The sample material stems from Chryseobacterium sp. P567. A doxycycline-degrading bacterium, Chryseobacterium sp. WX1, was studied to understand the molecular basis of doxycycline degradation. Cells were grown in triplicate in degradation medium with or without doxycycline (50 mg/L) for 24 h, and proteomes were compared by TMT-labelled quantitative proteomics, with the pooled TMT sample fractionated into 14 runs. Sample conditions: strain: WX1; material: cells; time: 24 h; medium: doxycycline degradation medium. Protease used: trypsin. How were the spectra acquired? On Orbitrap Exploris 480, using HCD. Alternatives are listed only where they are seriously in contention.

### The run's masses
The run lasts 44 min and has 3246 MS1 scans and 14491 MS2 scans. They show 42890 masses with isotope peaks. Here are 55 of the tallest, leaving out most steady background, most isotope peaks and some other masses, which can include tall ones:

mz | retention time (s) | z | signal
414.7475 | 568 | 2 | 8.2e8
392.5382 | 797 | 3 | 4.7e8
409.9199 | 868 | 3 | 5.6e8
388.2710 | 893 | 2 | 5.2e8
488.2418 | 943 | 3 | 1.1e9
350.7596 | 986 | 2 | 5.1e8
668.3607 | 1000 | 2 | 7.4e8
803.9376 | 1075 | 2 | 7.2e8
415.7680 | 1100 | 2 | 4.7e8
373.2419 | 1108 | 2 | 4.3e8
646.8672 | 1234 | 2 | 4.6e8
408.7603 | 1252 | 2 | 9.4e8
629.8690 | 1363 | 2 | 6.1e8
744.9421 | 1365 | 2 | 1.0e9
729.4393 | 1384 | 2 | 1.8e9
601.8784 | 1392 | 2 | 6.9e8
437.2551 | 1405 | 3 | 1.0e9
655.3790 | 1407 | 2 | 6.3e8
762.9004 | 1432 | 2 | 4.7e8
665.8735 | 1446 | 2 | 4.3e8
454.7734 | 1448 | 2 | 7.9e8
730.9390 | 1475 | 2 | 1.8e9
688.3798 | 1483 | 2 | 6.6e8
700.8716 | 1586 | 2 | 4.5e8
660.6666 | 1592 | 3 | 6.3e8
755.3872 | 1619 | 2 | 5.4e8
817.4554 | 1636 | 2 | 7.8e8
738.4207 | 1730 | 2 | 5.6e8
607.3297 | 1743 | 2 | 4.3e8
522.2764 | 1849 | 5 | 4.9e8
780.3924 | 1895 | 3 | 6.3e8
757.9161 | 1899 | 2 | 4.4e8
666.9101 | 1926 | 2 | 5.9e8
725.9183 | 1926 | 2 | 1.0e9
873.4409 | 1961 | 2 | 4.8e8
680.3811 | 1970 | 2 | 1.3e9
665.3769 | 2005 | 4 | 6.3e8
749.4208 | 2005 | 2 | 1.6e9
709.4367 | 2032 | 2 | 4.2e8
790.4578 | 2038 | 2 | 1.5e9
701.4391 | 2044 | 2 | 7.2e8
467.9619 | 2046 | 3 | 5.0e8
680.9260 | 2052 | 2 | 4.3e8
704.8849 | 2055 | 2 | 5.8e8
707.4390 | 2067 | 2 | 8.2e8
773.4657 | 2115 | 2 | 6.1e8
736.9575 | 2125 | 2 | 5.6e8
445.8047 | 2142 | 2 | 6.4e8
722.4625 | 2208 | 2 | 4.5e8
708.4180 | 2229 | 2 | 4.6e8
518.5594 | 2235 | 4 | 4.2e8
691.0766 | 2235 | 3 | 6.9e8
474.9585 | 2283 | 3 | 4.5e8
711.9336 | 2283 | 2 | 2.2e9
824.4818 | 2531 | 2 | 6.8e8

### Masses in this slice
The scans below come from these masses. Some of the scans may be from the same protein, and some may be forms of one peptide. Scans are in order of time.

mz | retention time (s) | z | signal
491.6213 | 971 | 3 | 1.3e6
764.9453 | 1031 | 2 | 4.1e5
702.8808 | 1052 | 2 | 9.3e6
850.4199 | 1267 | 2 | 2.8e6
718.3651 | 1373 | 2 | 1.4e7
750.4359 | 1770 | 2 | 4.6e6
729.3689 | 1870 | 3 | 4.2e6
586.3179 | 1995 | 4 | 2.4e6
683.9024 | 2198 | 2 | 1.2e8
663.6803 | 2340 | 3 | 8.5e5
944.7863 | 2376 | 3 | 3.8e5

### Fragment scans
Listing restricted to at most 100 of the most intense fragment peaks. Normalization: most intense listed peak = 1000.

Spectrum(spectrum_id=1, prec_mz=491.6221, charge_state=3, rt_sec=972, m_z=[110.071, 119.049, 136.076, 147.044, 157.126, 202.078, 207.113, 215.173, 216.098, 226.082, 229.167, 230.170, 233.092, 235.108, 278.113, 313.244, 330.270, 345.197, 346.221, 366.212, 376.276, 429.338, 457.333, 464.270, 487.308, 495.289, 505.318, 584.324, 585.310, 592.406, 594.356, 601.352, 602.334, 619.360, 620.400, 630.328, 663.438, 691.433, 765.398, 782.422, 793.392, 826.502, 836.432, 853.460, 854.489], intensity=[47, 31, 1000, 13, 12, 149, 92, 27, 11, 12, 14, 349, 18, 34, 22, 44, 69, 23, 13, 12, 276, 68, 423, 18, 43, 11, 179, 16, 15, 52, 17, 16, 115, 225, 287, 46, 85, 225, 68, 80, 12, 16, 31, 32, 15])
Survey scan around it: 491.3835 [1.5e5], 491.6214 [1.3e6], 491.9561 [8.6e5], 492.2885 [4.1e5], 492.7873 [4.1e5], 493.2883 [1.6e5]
Fragment ions: 376.276 (y1+ +K(tmt)), 505.318 (y2+ +E), 619.360 (y3+ +N), 782.422 (y4+ +Y), 853.460 (y5+ +A), 457.333 (b2+ +K(tmt)V), 229.167 (b2++), 620.400 (b3+ +Y), 691.433 (b4+ +A), 346.221 (b4++), 854.489 (b5+ +Y), 487.308 (y2-H2O+), 601.352 (y3-H2O+), 602.334 (y3-NH3+), 765.398 (y4-NH3+), 836.432 (y5-NH3+), 330.270 (a1+), 429.338 (a2+), 592.406 (a3+), 663.438 (a4+), 826.502 (a5+), 207.113 (int(YA-CO)), 235.108 (int(YA)), 278.113 (int(YN)), 136.076 (Imm-Y), 230.170 (tag ion)
Leading candidate: K(tmt)VYAYNEK(tmt)
Chance of being right: 0.65
Other contenders: (tmt)-KVYAYNEK(tmt) (confidence 0.25)
The peaks do not settle the modification site.
Source protein: DNA gyrase subunit B (gyrB, A0A411DLW2, Chryseobacterium indologenes)

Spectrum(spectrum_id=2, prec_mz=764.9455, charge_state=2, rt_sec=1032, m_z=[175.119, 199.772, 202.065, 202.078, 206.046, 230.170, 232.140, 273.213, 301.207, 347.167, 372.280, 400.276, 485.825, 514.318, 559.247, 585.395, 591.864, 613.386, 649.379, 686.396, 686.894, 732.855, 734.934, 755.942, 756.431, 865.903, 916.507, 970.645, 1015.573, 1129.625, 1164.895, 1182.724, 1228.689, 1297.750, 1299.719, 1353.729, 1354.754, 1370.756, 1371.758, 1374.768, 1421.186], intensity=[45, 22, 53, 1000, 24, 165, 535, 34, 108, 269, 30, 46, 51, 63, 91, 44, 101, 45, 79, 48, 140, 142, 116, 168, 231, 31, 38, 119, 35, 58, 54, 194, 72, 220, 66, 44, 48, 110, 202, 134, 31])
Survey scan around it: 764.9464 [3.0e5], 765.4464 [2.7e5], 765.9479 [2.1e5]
Fragment ions: 175.119 (y1+ +R), 232.140 (y2+ +G), 347.167 (y3+ +N(deam)), 559.247 (y5+ +PD), 916.507 (y6+ +K(tmt)), 1015.573 (y7+ +V), 1129.625 (y8+ +N), 1228.689 (y9+ +V), 301.207 (b1+ +(tmt)-A), 400.276 (b2+ +V), 514.318 (b3+ +N), 613.386 (b4+ +V), 970.645 (b5+ +K(tmt)), 485.825 (b5++), 1182.724 (b7+ +PD), 591.864 (b7++), 1297.750 (b8+ +N(deam)), 649.379 (b8++), 273.213 (a1+), 372.280 (a2+), 585.395 (a4+), 755.942 (precursor-H2O++), 756.431 (precursor-NH3++), 230.170 (tag ion)
Leading candidate: (tmt)-AVNVK(tmt)PDN(deam)GR
Chance of being right: 0.99
Source protein: Nicotinamidase (EG352_02880, A0AAD0YTS8, Chryseobacterium indologenes)

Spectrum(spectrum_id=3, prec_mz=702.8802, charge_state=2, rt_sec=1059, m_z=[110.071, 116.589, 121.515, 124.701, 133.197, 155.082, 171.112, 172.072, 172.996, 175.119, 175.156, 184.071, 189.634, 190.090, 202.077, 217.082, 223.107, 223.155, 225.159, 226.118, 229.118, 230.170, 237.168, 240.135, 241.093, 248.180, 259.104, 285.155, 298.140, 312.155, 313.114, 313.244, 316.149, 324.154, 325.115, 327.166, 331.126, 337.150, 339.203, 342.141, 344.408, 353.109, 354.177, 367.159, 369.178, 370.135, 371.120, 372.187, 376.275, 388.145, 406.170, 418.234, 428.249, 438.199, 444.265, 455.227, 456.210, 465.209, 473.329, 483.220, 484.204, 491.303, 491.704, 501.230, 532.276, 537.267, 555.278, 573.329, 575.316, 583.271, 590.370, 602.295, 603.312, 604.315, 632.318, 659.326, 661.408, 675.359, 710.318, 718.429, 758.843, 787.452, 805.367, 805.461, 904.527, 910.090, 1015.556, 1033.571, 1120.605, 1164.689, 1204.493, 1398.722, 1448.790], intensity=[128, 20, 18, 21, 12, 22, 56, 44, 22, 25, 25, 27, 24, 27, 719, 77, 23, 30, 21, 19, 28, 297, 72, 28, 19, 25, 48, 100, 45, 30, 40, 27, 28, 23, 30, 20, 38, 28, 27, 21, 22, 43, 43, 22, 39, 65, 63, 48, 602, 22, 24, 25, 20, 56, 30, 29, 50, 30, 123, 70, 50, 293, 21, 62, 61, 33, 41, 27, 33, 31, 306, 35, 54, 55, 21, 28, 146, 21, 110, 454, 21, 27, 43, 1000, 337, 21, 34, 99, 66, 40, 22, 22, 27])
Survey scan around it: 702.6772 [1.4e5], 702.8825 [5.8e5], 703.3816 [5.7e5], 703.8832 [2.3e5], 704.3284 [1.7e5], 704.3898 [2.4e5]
Fragment ions: 376.275 (y1+ +K(tmt)), 491.303 (y2+ +D), 590.370 (y3+ +V), 661.408 (y4+ +A), 718.429 (y5+ +G), 805.461 (y6+ +S), 904.527 (y7+ +V), 1033.571 (y8+ +E), 1120.605 (y9+ +S), 171.112 (b2+ +LG), 285.155 (b3+ +N), 372.187 (b4+ +S), 501.230 (b5+ +E), 787.452 (y6-H2O+), 1015.556 (y8-H2O+), 354.177 (b4-H2O+), 483.220 (b5-H2O+), 484.204 (b5-NH3+), 583.271 (b6-NH3+), 172.072 (int(GN)), 217.082 (int(SE)), 229.118 (int(EV)), 241.093 (int(GNS-H2O)), 259.104 (int(GNS)), 298.140 (int(SEV-H2O)), 313.114 (int(NSE-H2O)), 316.149 (int(SEV)), 331.126 (int(NSE)), 388.145 (int(GNSE)), 230.170 (tag ion)
Leading candidate: LGNSEVSGAVDK(tmt)
Chance of being right: 0.99
Source protein: DNA gyrase subunit B (gyrB, A0A411DLW2, Chryseobacterium indologenes)

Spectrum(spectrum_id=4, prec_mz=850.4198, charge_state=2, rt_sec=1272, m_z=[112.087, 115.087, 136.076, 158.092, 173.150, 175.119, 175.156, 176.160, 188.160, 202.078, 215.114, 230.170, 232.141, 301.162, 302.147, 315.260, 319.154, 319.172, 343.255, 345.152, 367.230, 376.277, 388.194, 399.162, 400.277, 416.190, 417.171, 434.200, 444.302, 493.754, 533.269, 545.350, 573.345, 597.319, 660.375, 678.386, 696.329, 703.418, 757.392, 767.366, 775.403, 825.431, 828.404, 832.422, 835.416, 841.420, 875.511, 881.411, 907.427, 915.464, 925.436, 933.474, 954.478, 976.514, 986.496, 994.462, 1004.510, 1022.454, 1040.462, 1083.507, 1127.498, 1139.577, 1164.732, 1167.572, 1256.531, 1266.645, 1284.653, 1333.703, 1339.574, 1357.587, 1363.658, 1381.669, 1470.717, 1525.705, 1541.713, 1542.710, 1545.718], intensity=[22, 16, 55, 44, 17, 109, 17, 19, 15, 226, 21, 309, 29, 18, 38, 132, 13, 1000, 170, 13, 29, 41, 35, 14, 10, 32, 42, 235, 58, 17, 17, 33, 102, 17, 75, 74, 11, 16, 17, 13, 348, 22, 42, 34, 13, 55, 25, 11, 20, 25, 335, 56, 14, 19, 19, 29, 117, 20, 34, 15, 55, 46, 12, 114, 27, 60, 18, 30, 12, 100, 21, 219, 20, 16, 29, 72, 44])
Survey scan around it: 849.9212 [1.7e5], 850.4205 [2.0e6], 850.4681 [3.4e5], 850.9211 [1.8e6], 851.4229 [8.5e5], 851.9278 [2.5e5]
Fragment ions: 175.119 (y1+ +R), 232.141 (y2+ +G), 319.172 (y3+ +S), 434.200 (y4+ +N(deam)), 533.269 (y5+ +V), 696.329 (y6+ +Y), 767.366 (y7+ +A), 925.436 (y9+ +GT), 1040.462 (y10+ +N(deam)), 1127.498 (y11+ +S), 1256.531 (y12+ +E), 1357.587 (y13+ +T), 343.255 (b1+ +(tmt)-I), 444.302 (b2+ +T), 573.345 (b3+ +E), 660.375 (b4+ +S), 775.403 (b5+ +N(deam)), 832.422 (b6+ +G), 933.474 (b7+ +T), 1004.510 (b8+ +A), 1167.572 (b9+ +Y), 1266.645 (b10+ +V), 1381.669 (b11+ +N(deam)), 158.092 (y1-NH3+), 215.114 (y2-NH3+), 301.162 (y3-H2O+), 302.147 (y3-NH3+), 416.190 (y4-H2O+), 417.171 (y4-NH3+), 907.427 (y9-H2O+), 1022.454 (y10-H2O+), 1339.574 (y13-H2O+), 757.392 (b5-H2O+), 915.464 (b7-H2O+), 986.496 (b8-H2O+), 1363.658 (b11-H2O+), 315.260 (a1+), 545.350 (a3+), 976.514 (a8+), 1139.577 (a9+), 841.420 (precursor-H2O++), 112.087 (Imm-R-NH3), 136.076 (Imm-Y), 230.170 (tag ion)
Leading candidate: (tmt)-ITESN(deam)GTAYVN(deam)SGR
Chance of being right: 0.99
Source protein: Winged helix-turn-helix transcriptional regulator (EU348_10900, A0A411DMQ8, Chryseobacterium indologenes)

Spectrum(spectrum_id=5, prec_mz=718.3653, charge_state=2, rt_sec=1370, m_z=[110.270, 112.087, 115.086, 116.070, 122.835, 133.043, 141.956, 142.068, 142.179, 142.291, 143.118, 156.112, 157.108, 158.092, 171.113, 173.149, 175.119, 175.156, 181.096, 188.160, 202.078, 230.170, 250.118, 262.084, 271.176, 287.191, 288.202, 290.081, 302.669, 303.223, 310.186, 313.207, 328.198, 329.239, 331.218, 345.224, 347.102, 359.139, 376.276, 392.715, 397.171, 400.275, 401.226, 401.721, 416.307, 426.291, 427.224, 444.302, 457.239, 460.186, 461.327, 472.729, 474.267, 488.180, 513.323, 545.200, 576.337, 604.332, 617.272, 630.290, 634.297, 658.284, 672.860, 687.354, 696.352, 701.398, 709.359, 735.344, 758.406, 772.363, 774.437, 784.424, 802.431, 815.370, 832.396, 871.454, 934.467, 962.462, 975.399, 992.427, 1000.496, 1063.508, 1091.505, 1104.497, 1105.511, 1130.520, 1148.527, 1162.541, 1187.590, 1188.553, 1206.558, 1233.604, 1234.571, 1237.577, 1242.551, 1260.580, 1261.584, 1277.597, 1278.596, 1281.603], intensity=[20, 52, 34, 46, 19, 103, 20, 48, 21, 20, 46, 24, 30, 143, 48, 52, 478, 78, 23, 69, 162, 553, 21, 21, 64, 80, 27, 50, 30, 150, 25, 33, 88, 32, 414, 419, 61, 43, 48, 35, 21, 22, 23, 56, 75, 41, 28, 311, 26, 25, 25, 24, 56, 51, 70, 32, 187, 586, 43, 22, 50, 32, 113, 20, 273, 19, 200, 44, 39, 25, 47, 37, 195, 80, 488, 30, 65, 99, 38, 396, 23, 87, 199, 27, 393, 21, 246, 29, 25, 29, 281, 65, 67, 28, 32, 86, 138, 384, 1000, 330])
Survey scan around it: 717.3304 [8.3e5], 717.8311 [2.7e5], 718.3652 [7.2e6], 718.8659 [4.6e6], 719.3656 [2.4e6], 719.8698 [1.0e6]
Fragment ions: 175.119 (y1+ +R), 288.202 (y2+ +L), 345.224 (y3+ +G), 474.267 (y4+ +E), 634.297 (y5+ +C(cam)), 735.344 (y6+ +T), 832.396 (y7+ +P), 992.427 (y8+ +C(cam)), 1105.511 (y9+ +L), 331.218 (b1+ +(tmt)-T), 444.302 (b2+ +L), 604.332 (b3+ +C(cam)), 802.431 (b5+ +PT), 962.462 (b6+ +C(cam)), 1091.505 (b7+ +E), 1148.527 (b8+ +G), 157.108 (y1-H2O+), 158.092 (y1-NH3+), 271.176 (y2-NH3+), 328.198 (y3-NH3+), 457.239 (y4-NH3+), 617.272 (y5-NH3+), 815.370 (y7-NH3+), 975.399 (y8-NH3+), 426.291 (b2-H2O+), 784.424 (b5-H2O+), 1130.520 (b8-H2O+), 303.223 (a1+), 416.307 (a2+), 576.337 (a3+), 774.437 (a5+), 934.467 (a6+), 1063.508 (a7+), 709.359 (precursor-H2O++), 143.118 (int(GL-CO)), 171.113 (int(GL)), 262.084 (int(TC(cam))), 290.081 (int(C(cam)E)), 347.102 (int(C(cam)EG)), 359.139 (int(C(cam)PT)), 460.186 (int(C(cam)EGL)), 488.180 (int(PTC(cam)E)), 545.200 (int(PTC(cam)EG)), 658.284 (int(PTC(cam)EGL)), 112.087 (Imm-R-NH3), 133.043 (Imm-C(cam)), 230.170 (tag ion)
Leading candidate: (tmt)-TLC(cam)PTC(cam)EGLR
Chance of being right: 0.99
Source protein: UvrABC system protein A (uvrA, A0A411DTQ2, Chryseobacterium indologenes)

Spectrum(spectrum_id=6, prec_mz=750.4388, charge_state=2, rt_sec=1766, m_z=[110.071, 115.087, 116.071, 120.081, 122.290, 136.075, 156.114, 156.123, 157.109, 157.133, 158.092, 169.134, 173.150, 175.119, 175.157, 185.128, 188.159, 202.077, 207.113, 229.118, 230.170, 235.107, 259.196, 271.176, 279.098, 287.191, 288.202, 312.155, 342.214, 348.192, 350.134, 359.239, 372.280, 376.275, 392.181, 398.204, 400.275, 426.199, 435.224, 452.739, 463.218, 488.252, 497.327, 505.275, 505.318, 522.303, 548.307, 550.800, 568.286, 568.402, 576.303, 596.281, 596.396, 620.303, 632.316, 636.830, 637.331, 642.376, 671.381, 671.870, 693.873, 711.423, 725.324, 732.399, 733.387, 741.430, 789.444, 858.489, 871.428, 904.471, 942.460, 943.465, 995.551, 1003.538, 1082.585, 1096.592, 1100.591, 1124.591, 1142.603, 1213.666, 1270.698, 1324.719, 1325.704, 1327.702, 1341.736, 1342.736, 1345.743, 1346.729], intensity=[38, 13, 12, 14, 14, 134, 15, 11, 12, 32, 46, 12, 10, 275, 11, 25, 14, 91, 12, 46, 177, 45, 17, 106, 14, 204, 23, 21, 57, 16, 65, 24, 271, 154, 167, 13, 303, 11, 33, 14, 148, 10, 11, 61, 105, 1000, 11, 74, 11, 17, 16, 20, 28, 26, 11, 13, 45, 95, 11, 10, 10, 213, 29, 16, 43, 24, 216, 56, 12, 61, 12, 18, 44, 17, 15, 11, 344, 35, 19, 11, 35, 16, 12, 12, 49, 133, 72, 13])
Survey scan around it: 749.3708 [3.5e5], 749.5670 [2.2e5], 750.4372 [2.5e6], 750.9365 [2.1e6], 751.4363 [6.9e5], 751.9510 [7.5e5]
Fragment ions: 376.275 (y1+ +K(tmt)), 505.318 (y2+ +E), 642.376 (y3+ +H), 789.444 (y4+ +F), 904.471 (y5+ +D), 452.739 (y5++), 1003.538 (y6+ +V), 1100.591 (y7+ +P), 550.800 (y7++), 1213.666 (y8+ +I), 287.191 (b1+ +(tmt)-G), 400.275 (b2+ +I), 497.327 (b3+ +P), 596.396 (b4+ +V), 711.423 (b5+ +D), 858.489 (b6+ +F), 995.551 (b7+ +H), 1124.591 (b8+ +E), 1082.585 (y7-H2O+), 259.196 (a1+), 372.280 (a2+), 568.402 (a4+), 1096.592 (a8+), 741.430 (precursor-H2O++), 312.155 (int(PVD)), 596.281 (int(PVDFH)), 725.324 (int(PVDFHE)), 110.071 (Imm-H), 120.081 (Imm-F), 230.170 (tag ion)
Leading candidate: (tmt)-GIPVDFHEK(tmt)
Chance of being right: 0.90
Source protein: DNA gyrase subunit B (gyrB, A0A411DLW2, Chryseobacterium indologenes)

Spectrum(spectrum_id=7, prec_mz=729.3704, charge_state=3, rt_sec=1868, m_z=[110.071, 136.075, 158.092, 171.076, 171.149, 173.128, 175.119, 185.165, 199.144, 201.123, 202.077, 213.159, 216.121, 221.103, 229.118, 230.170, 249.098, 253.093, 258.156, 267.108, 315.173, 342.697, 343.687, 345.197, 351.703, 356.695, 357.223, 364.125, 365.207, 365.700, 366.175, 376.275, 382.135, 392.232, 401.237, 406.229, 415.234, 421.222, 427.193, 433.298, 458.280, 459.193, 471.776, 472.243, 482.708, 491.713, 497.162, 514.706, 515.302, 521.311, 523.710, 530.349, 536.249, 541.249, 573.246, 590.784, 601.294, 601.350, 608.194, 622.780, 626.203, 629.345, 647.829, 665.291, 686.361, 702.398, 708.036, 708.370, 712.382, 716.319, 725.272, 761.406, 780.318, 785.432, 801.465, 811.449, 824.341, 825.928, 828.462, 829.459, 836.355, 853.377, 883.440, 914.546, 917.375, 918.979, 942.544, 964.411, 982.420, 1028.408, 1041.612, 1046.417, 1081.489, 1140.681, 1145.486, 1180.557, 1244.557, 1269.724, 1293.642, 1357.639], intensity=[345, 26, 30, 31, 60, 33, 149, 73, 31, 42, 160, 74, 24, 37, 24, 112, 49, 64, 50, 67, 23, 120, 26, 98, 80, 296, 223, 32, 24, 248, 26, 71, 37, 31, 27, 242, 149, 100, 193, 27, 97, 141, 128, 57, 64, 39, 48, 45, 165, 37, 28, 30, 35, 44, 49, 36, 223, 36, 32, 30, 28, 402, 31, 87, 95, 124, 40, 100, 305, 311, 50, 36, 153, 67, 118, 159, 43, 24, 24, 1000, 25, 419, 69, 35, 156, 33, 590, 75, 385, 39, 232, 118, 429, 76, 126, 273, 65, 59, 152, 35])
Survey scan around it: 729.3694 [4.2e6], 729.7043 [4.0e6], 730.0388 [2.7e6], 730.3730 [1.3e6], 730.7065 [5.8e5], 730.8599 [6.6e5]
Fragment ions: 175.119 (y1+ +R), 421.222 (y3+ +VM(ox)), 536.249 (y4+ +D), 665.291 (y5+ +E), 780.318 (y6+ +D), 917.375 (y7+ +H), 459.193 (y7++), 1046.417 (y8+ +E), 523.710 (y8++), 1145.486 (y9+ +V), 573.246 (y9++), 1244.557 (y10+ +V), 622.780 (y10++), 1357.639 (y11+ +I), 345.197 (b1+ +(tmt)-D), 458.280 (b2+ +L), 515.302 (b3+ +G), 629.345 (b4+ +N), 829.459 (b6+ +TV), 942.544 (b7+ +I), 1041.612 (b8+ +V), 1140.681 (b9+ +V), 1269.724 (b10+ +E), 761.406 (b12++ +HD), 825.928 (b13++ +E), 883.440 (b14++ +D), 158.092 (y1-NH3+), 258.156 (y2-CH4SO+), 357.223 (y3-CH4SO+), 601.294 (y5-CH4SO+), 716.319 (y6-CH4SO+), 853.377 (y7-CH4SO+), 427.193 (y7-CH4SO++), 982.420 (y8-CH4SO+), 1028.408 (y8-H2O+), 491.713 (y8-CH4SO++), 514.706 (y8-H2O++), 1081.489 (y9-CH4SO+), 541.249 (y9-CH4SO++), 1180.557 (y10-CH4SO+), 590.784 (y10-CH4SO++), 1293.642 (y11-CH4SO+), 712.382 (b5-H2O+), 811.449 (b6-H2O+), 601.350 (a4+), 801.465 (a6+), 914.546 (a7+), 708.036 (precursor-CH4SO+++), 171.149 (int(VV-CO)), 173.128 (int(TV-CO)), 185.165 (int(VI-CO)), 199.144 (int(VV)), 201.123 (int(TV)), 213.159 (int(VI)), 229.118 (int(VE)), 249.098 (int(EH-H2O)), 253.093 (int(HD)), 267.108 (int(EH)), 364.125 (int(EHD-H2O)), 366.175 (int(VEH)), 382.135 (int(EHD)), 497.162 (int(HDED)), 110.071 (Imm-H), 230.170 (tag ion), 708.370 (precursor-CH4SO+++ 13C)
Leading candidate: (tmt)-DLGNTVIVVEHDEDVM(ox)R
Chance of being right: 0.99
Source protein: UvrABC system protein A (uvrA, A0A411DTQ2, Chryseobacterium indologenes)

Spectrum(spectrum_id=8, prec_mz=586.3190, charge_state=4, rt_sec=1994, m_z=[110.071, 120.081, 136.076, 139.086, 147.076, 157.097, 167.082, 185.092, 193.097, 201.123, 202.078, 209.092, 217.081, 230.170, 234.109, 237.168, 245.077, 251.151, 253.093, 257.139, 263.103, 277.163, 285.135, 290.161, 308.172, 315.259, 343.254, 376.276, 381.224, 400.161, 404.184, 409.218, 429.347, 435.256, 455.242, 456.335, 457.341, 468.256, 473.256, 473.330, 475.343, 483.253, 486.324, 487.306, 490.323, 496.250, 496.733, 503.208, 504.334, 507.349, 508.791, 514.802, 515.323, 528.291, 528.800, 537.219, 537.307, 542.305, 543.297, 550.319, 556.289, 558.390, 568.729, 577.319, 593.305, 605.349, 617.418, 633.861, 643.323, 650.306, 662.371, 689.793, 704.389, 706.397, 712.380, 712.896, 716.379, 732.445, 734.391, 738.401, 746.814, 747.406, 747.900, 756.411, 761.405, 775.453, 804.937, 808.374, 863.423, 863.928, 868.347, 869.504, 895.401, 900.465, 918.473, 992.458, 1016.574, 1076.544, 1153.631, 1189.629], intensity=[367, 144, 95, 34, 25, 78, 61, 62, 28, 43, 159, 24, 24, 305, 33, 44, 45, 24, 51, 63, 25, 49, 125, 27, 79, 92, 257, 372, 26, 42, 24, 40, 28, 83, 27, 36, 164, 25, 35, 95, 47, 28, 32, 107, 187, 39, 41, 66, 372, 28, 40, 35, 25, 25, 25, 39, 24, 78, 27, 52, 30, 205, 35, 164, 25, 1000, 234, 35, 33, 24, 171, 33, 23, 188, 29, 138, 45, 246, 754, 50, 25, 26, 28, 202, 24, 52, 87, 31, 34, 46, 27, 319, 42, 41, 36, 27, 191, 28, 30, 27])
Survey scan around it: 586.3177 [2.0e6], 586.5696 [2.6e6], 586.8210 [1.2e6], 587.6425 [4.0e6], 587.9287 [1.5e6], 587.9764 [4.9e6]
Fragment ions: 376.276 (y1+ +K(tmt)), 504.334 (y2+ +Q), 617.418 (y3+ +I), 732.445 (y4+ +D), 869.504 (y5+ +H), 435.256 (y5++), 1016.574 (y6+ +F), 508.791 (y6++), 1153.631 (y7+ +H), 577.319 (y7++), 633.861 (y8++ +L), 662.371 (y9++ +G), 712.896 (y10++ +T), 756.411 (y11++ +S), 804.937 (y12++ +P), 343.254 (b1+ +(tmt)-I), 490.323 (b2+ +F), 605.349 (b3+ +D), 734.391 (b4+ +E), 918.473 (b6+ +PS), 1076.544 (b8+ +TG), 1189.629 (b9+ +L), 863.423 (b13++), 486.324 (y2-H2O+), 487.306 (y2-NH3+), 704.389 (y10-NH3++), 747.406 (y11-H2O++), 747.900 (y11-NH3++), 716.379 (b4-H2O+), 900.465 (b6-H2O+), 315.259 (a1+), 706.397 (a4+), 157.097 (int(PS-CO)), 167.082 (int(PS-H2O)), 185.092 (int(PS)), 217.081 (int(DE-CO)), 245.077 (int(DE)), 251.151 (int(LH)), 253.093 (int(HD)), 257.139 (int(HF-CO)), 263.103 (int(FD)), 285.135 (int(HF)), 308.172 (int(GLH)), 400.161 (int(FHD)), 409.218 (int(TGLH)), 455.242 (int(GLHF)), 537.219 (int(HFHD)), 593.305 (int(PSTGLH)), 110.071 (Imm-H), 120.081 (Imm-F), 230.170 (tag ion), 863.928 (b13++ 13C)
Leading candidate: (tmt)-IFDEPSTGLHFHDIQK(tmt)
Chance of being right: 0.99
Source protein: UvrABC system protein A (uvrA, A0A411DTQ2, Chryseobacterium indologenes)

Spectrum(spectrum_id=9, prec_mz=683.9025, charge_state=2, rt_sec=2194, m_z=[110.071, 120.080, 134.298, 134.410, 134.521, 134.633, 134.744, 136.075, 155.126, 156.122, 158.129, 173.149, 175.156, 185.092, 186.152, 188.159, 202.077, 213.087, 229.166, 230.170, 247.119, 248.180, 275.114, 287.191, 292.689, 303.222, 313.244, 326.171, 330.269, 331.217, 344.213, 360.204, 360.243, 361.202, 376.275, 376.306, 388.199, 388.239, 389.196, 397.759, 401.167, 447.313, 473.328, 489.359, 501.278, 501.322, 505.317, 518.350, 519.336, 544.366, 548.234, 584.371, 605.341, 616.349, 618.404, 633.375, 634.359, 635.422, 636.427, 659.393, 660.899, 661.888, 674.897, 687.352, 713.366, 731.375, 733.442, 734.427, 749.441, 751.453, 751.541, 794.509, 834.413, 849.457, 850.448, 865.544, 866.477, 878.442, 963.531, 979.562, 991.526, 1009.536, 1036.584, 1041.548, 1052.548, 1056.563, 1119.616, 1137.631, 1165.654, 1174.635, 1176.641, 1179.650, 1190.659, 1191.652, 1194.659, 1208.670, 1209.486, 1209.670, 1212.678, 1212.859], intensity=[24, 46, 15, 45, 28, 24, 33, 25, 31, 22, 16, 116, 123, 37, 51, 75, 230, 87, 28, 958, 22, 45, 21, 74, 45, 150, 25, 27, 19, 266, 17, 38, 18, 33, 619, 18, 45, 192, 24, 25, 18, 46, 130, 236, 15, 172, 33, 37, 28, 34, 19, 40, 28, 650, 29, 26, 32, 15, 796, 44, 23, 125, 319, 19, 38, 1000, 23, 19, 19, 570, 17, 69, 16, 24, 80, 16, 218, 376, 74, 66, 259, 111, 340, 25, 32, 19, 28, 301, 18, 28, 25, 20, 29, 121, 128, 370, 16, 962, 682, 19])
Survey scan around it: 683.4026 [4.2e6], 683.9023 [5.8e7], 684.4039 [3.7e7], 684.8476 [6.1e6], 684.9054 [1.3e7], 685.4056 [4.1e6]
Fragment ions: 376.275 (y1+ +K(tmt)), 489.359 (y2+ +L), 636.427 (y3+ +F), 751.453 (y4+ +D), 866.477 (y5+ +D), 979.562 (y6+ +L), 1036.584 (y7+ +G), 331.217 (b1+ +(tmt)-T), 388.239 (b2+ +G), 501.322 (b3+ +L), 616.349 (b4+ +D), 731.375 (b5+ +D), 878.442 (b6+ +F), 991.526 (b7+ +L), 733.442 (y4-H2O+), 734.427 (y4-NH3+), 849.457 (y5-NH3+), 713.366 (b5-H2O+), 303.222 (a1+), 360.243 (a2+), 473.328 (a3+), 850.448 (a6+), 963.531 (a7+), 674.897 (precursor-H2O++), 401.167 (int(GLDD)), 120.080 (Imm-F), 230.170 (tag ion)
Leading candidate: (tmt)-TGLDDFLK(tmt)
Chance of being right: 0.99
Source protein: Nicotinamidase (EG352_02880, A0AAD0YTS8, Chryseobacterium indologenes)

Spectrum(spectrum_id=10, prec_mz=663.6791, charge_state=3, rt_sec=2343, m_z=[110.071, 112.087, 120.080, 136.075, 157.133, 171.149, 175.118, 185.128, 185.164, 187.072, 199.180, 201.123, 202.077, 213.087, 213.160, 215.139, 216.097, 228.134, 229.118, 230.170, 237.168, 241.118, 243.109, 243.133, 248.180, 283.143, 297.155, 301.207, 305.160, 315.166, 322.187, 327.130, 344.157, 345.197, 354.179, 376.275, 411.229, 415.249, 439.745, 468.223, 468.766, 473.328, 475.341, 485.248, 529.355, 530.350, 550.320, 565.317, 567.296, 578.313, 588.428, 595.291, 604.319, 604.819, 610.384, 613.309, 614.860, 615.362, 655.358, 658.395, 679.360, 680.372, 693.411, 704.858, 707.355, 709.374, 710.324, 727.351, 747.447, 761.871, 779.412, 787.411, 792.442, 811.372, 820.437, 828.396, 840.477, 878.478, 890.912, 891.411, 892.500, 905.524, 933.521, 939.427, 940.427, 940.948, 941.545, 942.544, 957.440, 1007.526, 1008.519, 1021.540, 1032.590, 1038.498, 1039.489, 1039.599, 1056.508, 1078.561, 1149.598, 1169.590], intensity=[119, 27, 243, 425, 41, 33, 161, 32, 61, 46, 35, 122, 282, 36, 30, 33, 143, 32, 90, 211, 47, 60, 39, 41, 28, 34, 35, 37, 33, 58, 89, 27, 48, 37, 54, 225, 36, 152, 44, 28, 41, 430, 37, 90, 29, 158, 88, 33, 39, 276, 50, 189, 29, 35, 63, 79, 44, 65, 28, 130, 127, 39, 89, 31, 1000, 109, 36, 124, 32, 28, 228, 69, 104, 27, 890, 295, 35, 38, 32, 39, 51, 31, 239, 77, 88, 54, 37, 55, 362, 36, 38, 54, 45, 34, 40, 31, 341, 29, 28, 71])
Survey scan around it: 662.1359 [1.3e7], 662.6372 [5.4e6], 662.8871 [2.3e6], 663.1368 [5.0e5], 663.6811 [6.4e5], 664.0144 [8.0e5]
Fragment ions: 175.118 (y1+ +R), 322.187 (y2+ +F), 485.248 (y3+ +Y), 613.309 (y4+ +Q), 727.351 (y5+ +N), 828.396 (y6+ +T), 957.440 (y7+ +E), 1056.508 (y8+ +V), 1169.590 (y9+ +I), 301.207 (b1+ +(tmt)-A), 415.249 (b2+ +N), 578.313 (b3+ +Y), 707.355 (b4+ +E), 820.437 (b5+ +L), 933.521 (b6+ +I), 1032.590 (b7+ +V), 305.160 (y2-NH3+), 468.223 (y3-NH3+), 710.324 (y5-NH3+), 811.372 (y6-NH3+), 939.427 (y7-H2O+), 1038.498 (y8-H2O+), 1039.489 (y8-NH3+), 550.320 (a3+), 679.360 (a4+), 792.442 (a5+), 905.524 (a6+), 185.164 (int(IV-CO)), 201.123 (int(VE-CO)), 213.160 (int(IV)), 215.139 (int(EL-CO)), 216.097 (int(TN)), 229.118 (int(VE)), 243.109 (int(NQ)), 243.133 (int(EL)), 344.157 (int(TNQ)), 112.087 (Imm-R-NH3), 120.080 (Imm-F), 136.075 (Imm-Y), 230.170 (tag ion), 940.427 (y7-H2O+ 13C)
Leading candidate: (tmt)-ANYELIVETNQYFR
Chance of being right: 0.99
Source protein: Winged helix-turn-helix transcriptional regulator (EU348_10900, A0A411DMQ8, Chryseobacterium indologenes)

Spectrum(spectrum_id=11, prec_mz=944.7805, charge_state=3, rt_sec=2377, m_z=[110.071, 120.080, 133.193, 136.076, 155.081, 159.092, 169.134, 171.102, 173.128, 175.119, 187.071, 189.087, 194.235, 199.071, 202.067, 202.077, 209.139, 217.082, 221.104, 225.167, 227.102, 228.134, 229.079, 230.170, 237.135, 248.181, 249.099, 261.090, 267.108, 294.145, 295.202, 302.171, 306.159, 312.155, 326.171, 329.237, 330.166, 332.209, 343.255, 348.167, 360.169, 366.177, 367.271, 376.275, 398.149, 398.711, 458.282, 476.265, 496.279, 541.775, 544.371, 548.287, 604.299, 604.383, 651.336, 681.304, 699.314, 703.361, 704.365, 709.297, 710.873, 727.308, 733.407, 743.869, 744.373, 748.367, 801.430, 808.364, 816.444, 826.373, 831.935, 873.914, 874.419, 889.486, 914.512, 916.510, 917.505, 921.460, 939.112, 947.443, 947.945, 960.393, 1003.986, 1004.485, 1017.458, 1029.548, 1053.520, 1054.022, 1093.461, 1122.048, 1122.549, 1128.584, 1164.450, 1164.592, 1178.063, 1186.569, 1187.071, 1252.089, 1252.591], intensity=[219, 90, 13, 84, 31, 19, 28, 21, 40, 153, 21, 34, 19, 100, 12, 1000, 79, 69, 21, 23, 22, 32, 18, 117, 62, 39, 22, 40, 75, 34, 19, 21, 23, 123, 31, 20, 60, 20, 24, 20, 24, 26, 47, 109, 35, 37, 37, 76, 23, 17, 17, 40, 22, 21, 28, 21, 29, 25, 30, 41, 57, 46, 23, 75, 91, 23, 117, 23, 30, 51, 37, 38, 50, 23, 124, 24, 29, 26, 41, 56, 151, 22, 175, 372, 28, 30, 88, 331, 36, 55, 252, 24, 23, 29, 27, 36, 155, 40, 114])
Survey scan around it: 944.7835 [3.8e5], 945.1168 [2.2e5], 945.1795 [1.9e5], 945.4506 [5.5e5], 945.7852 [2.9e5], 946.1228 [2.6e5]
Fragment ions: 175.119 (y1+ +R), 306.159 (y2+ +M), 476.265 (y4+ +VA), 801.430 (y7+ +PVE), 914.512 (y8+ +I), 743.869 (y13++), 873.914 (y15++ +ME), 947.443 (y16++ +F), 1003.986 (y17++ +I), 1053.520 (y18++ +V), 1122.048 (y19++ +H), 1186.569 (y20++ +E), 1252.089 (y21++ +M), 217.082 (b2+ +ES), 330.166 (b3+ +I), 727.308 (b6+ +MEH), 826.373 (b7+ +V), 360.169 (y3-NH3+), 1178.063 (y20-NH3++), 199.071 (b2-H2O+), 312.155 (b3-H2O+), 709.297 (b6-H2O+), 808.364 (b7-H2O+), 189.087 (a2+), 302.171 (a3+), 699.314 (a6+), 939.112 (precursor-NH3+++), 326.171 (int(DIP)), 348.167 (int(EHV-H2O)), 366.177 (int(EHV)), 398.149 (int(MEH)), 496.279 (int(PVEVA)), 110.071 (Imm-H), 120.080 (Imm-F), 744.373 (y13++ 13C), 874.419 (y15++ 13C), 1004.485 (y17++ 13C), 1252.591 (y21++ 13C)
Leading candidate: ESIMEHVIFMEGERDDIPVEVAMR
Chance of being right: 0.99
Source protein: DNA gyrase subunit B (gyrB, A0A411DLW2, Chryseobacterium indologenes)

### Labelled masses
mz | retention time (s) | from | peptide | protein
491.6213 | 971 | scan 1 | K(tmt)VYAYNEK(tmt) (site uncertain) | gyrB
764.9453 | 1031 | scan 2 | (tmt)-AVNVK(tmt)PDN(deam)GR | Nicotinamidase (A0AAD0YTS8)
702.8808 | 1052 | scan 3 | LGNSEVSGAVDK(tmt) | gyrB
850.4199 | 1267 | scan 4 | (tmt)-ITESN(deam)GTAYVN(deam)SGR | Winged helix-turn-helix transcriptional regulator (A0A411DMQ8)
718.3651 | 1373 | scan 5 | (tmt)-TLC(cam)PTC(cam)EGLR | uvrA
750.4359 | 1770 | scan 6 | (tmt)-GIPVDFHEK(tmt) | gyrB
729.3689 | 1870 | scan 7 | (tmt)-DLGNTVIVVEHDEDVM(ox)R | uvrA
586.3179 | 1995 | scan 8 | (tmt)-IFDEPSTGLHFHDIQK(tmt) | uvrA
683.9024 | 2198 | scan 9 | (tmt)-TGLDDFLK(tmt) | Nicotinamidase (A0AAD0YTS8)
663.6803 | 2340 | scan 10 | (tmt)-ANYELIVETNQYFR | Winged helix-turn-helix transcriptional regulator (A0A411DMQ8)
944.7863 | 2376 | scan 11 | ESIMEHVIFMEGERDDIPVEVAMR | gyrB

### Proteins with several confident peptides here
- Scans 1, 3, 6 and 11: 4 peptides of DNA gyrase subunit B (gyrB, A0A411DLW2, Chryseobacterium indologenes). These scans cover residues 77-85, 239-262, 345-356 and 552-559 of its 644 residues.
- Scans 2 and 9: 2 peptides of Nicotinamidase (EG352_02880, A0AAD0YTS8, Chryseobacterium indologenes). These scans cover residues 129-136 and 177-186 of its 201 residues.
- Scans 4 and 10: 2 peptides of Winged helix-turn-helix transcriptional regulator (EU348_10900, A0A411DMQ8, Chryseobacterium indologenes). These scans cover residues 90-103 and 182-195 of its 201 residues.
- Scans 5, 7 and 8: 3 peptides of UvrABC system protein A (uvrA, A0A411DTQ2, Chryseobacterium indologenes). These scans cover residues 393-402, 525-541 and 843-858 of its 930 residues.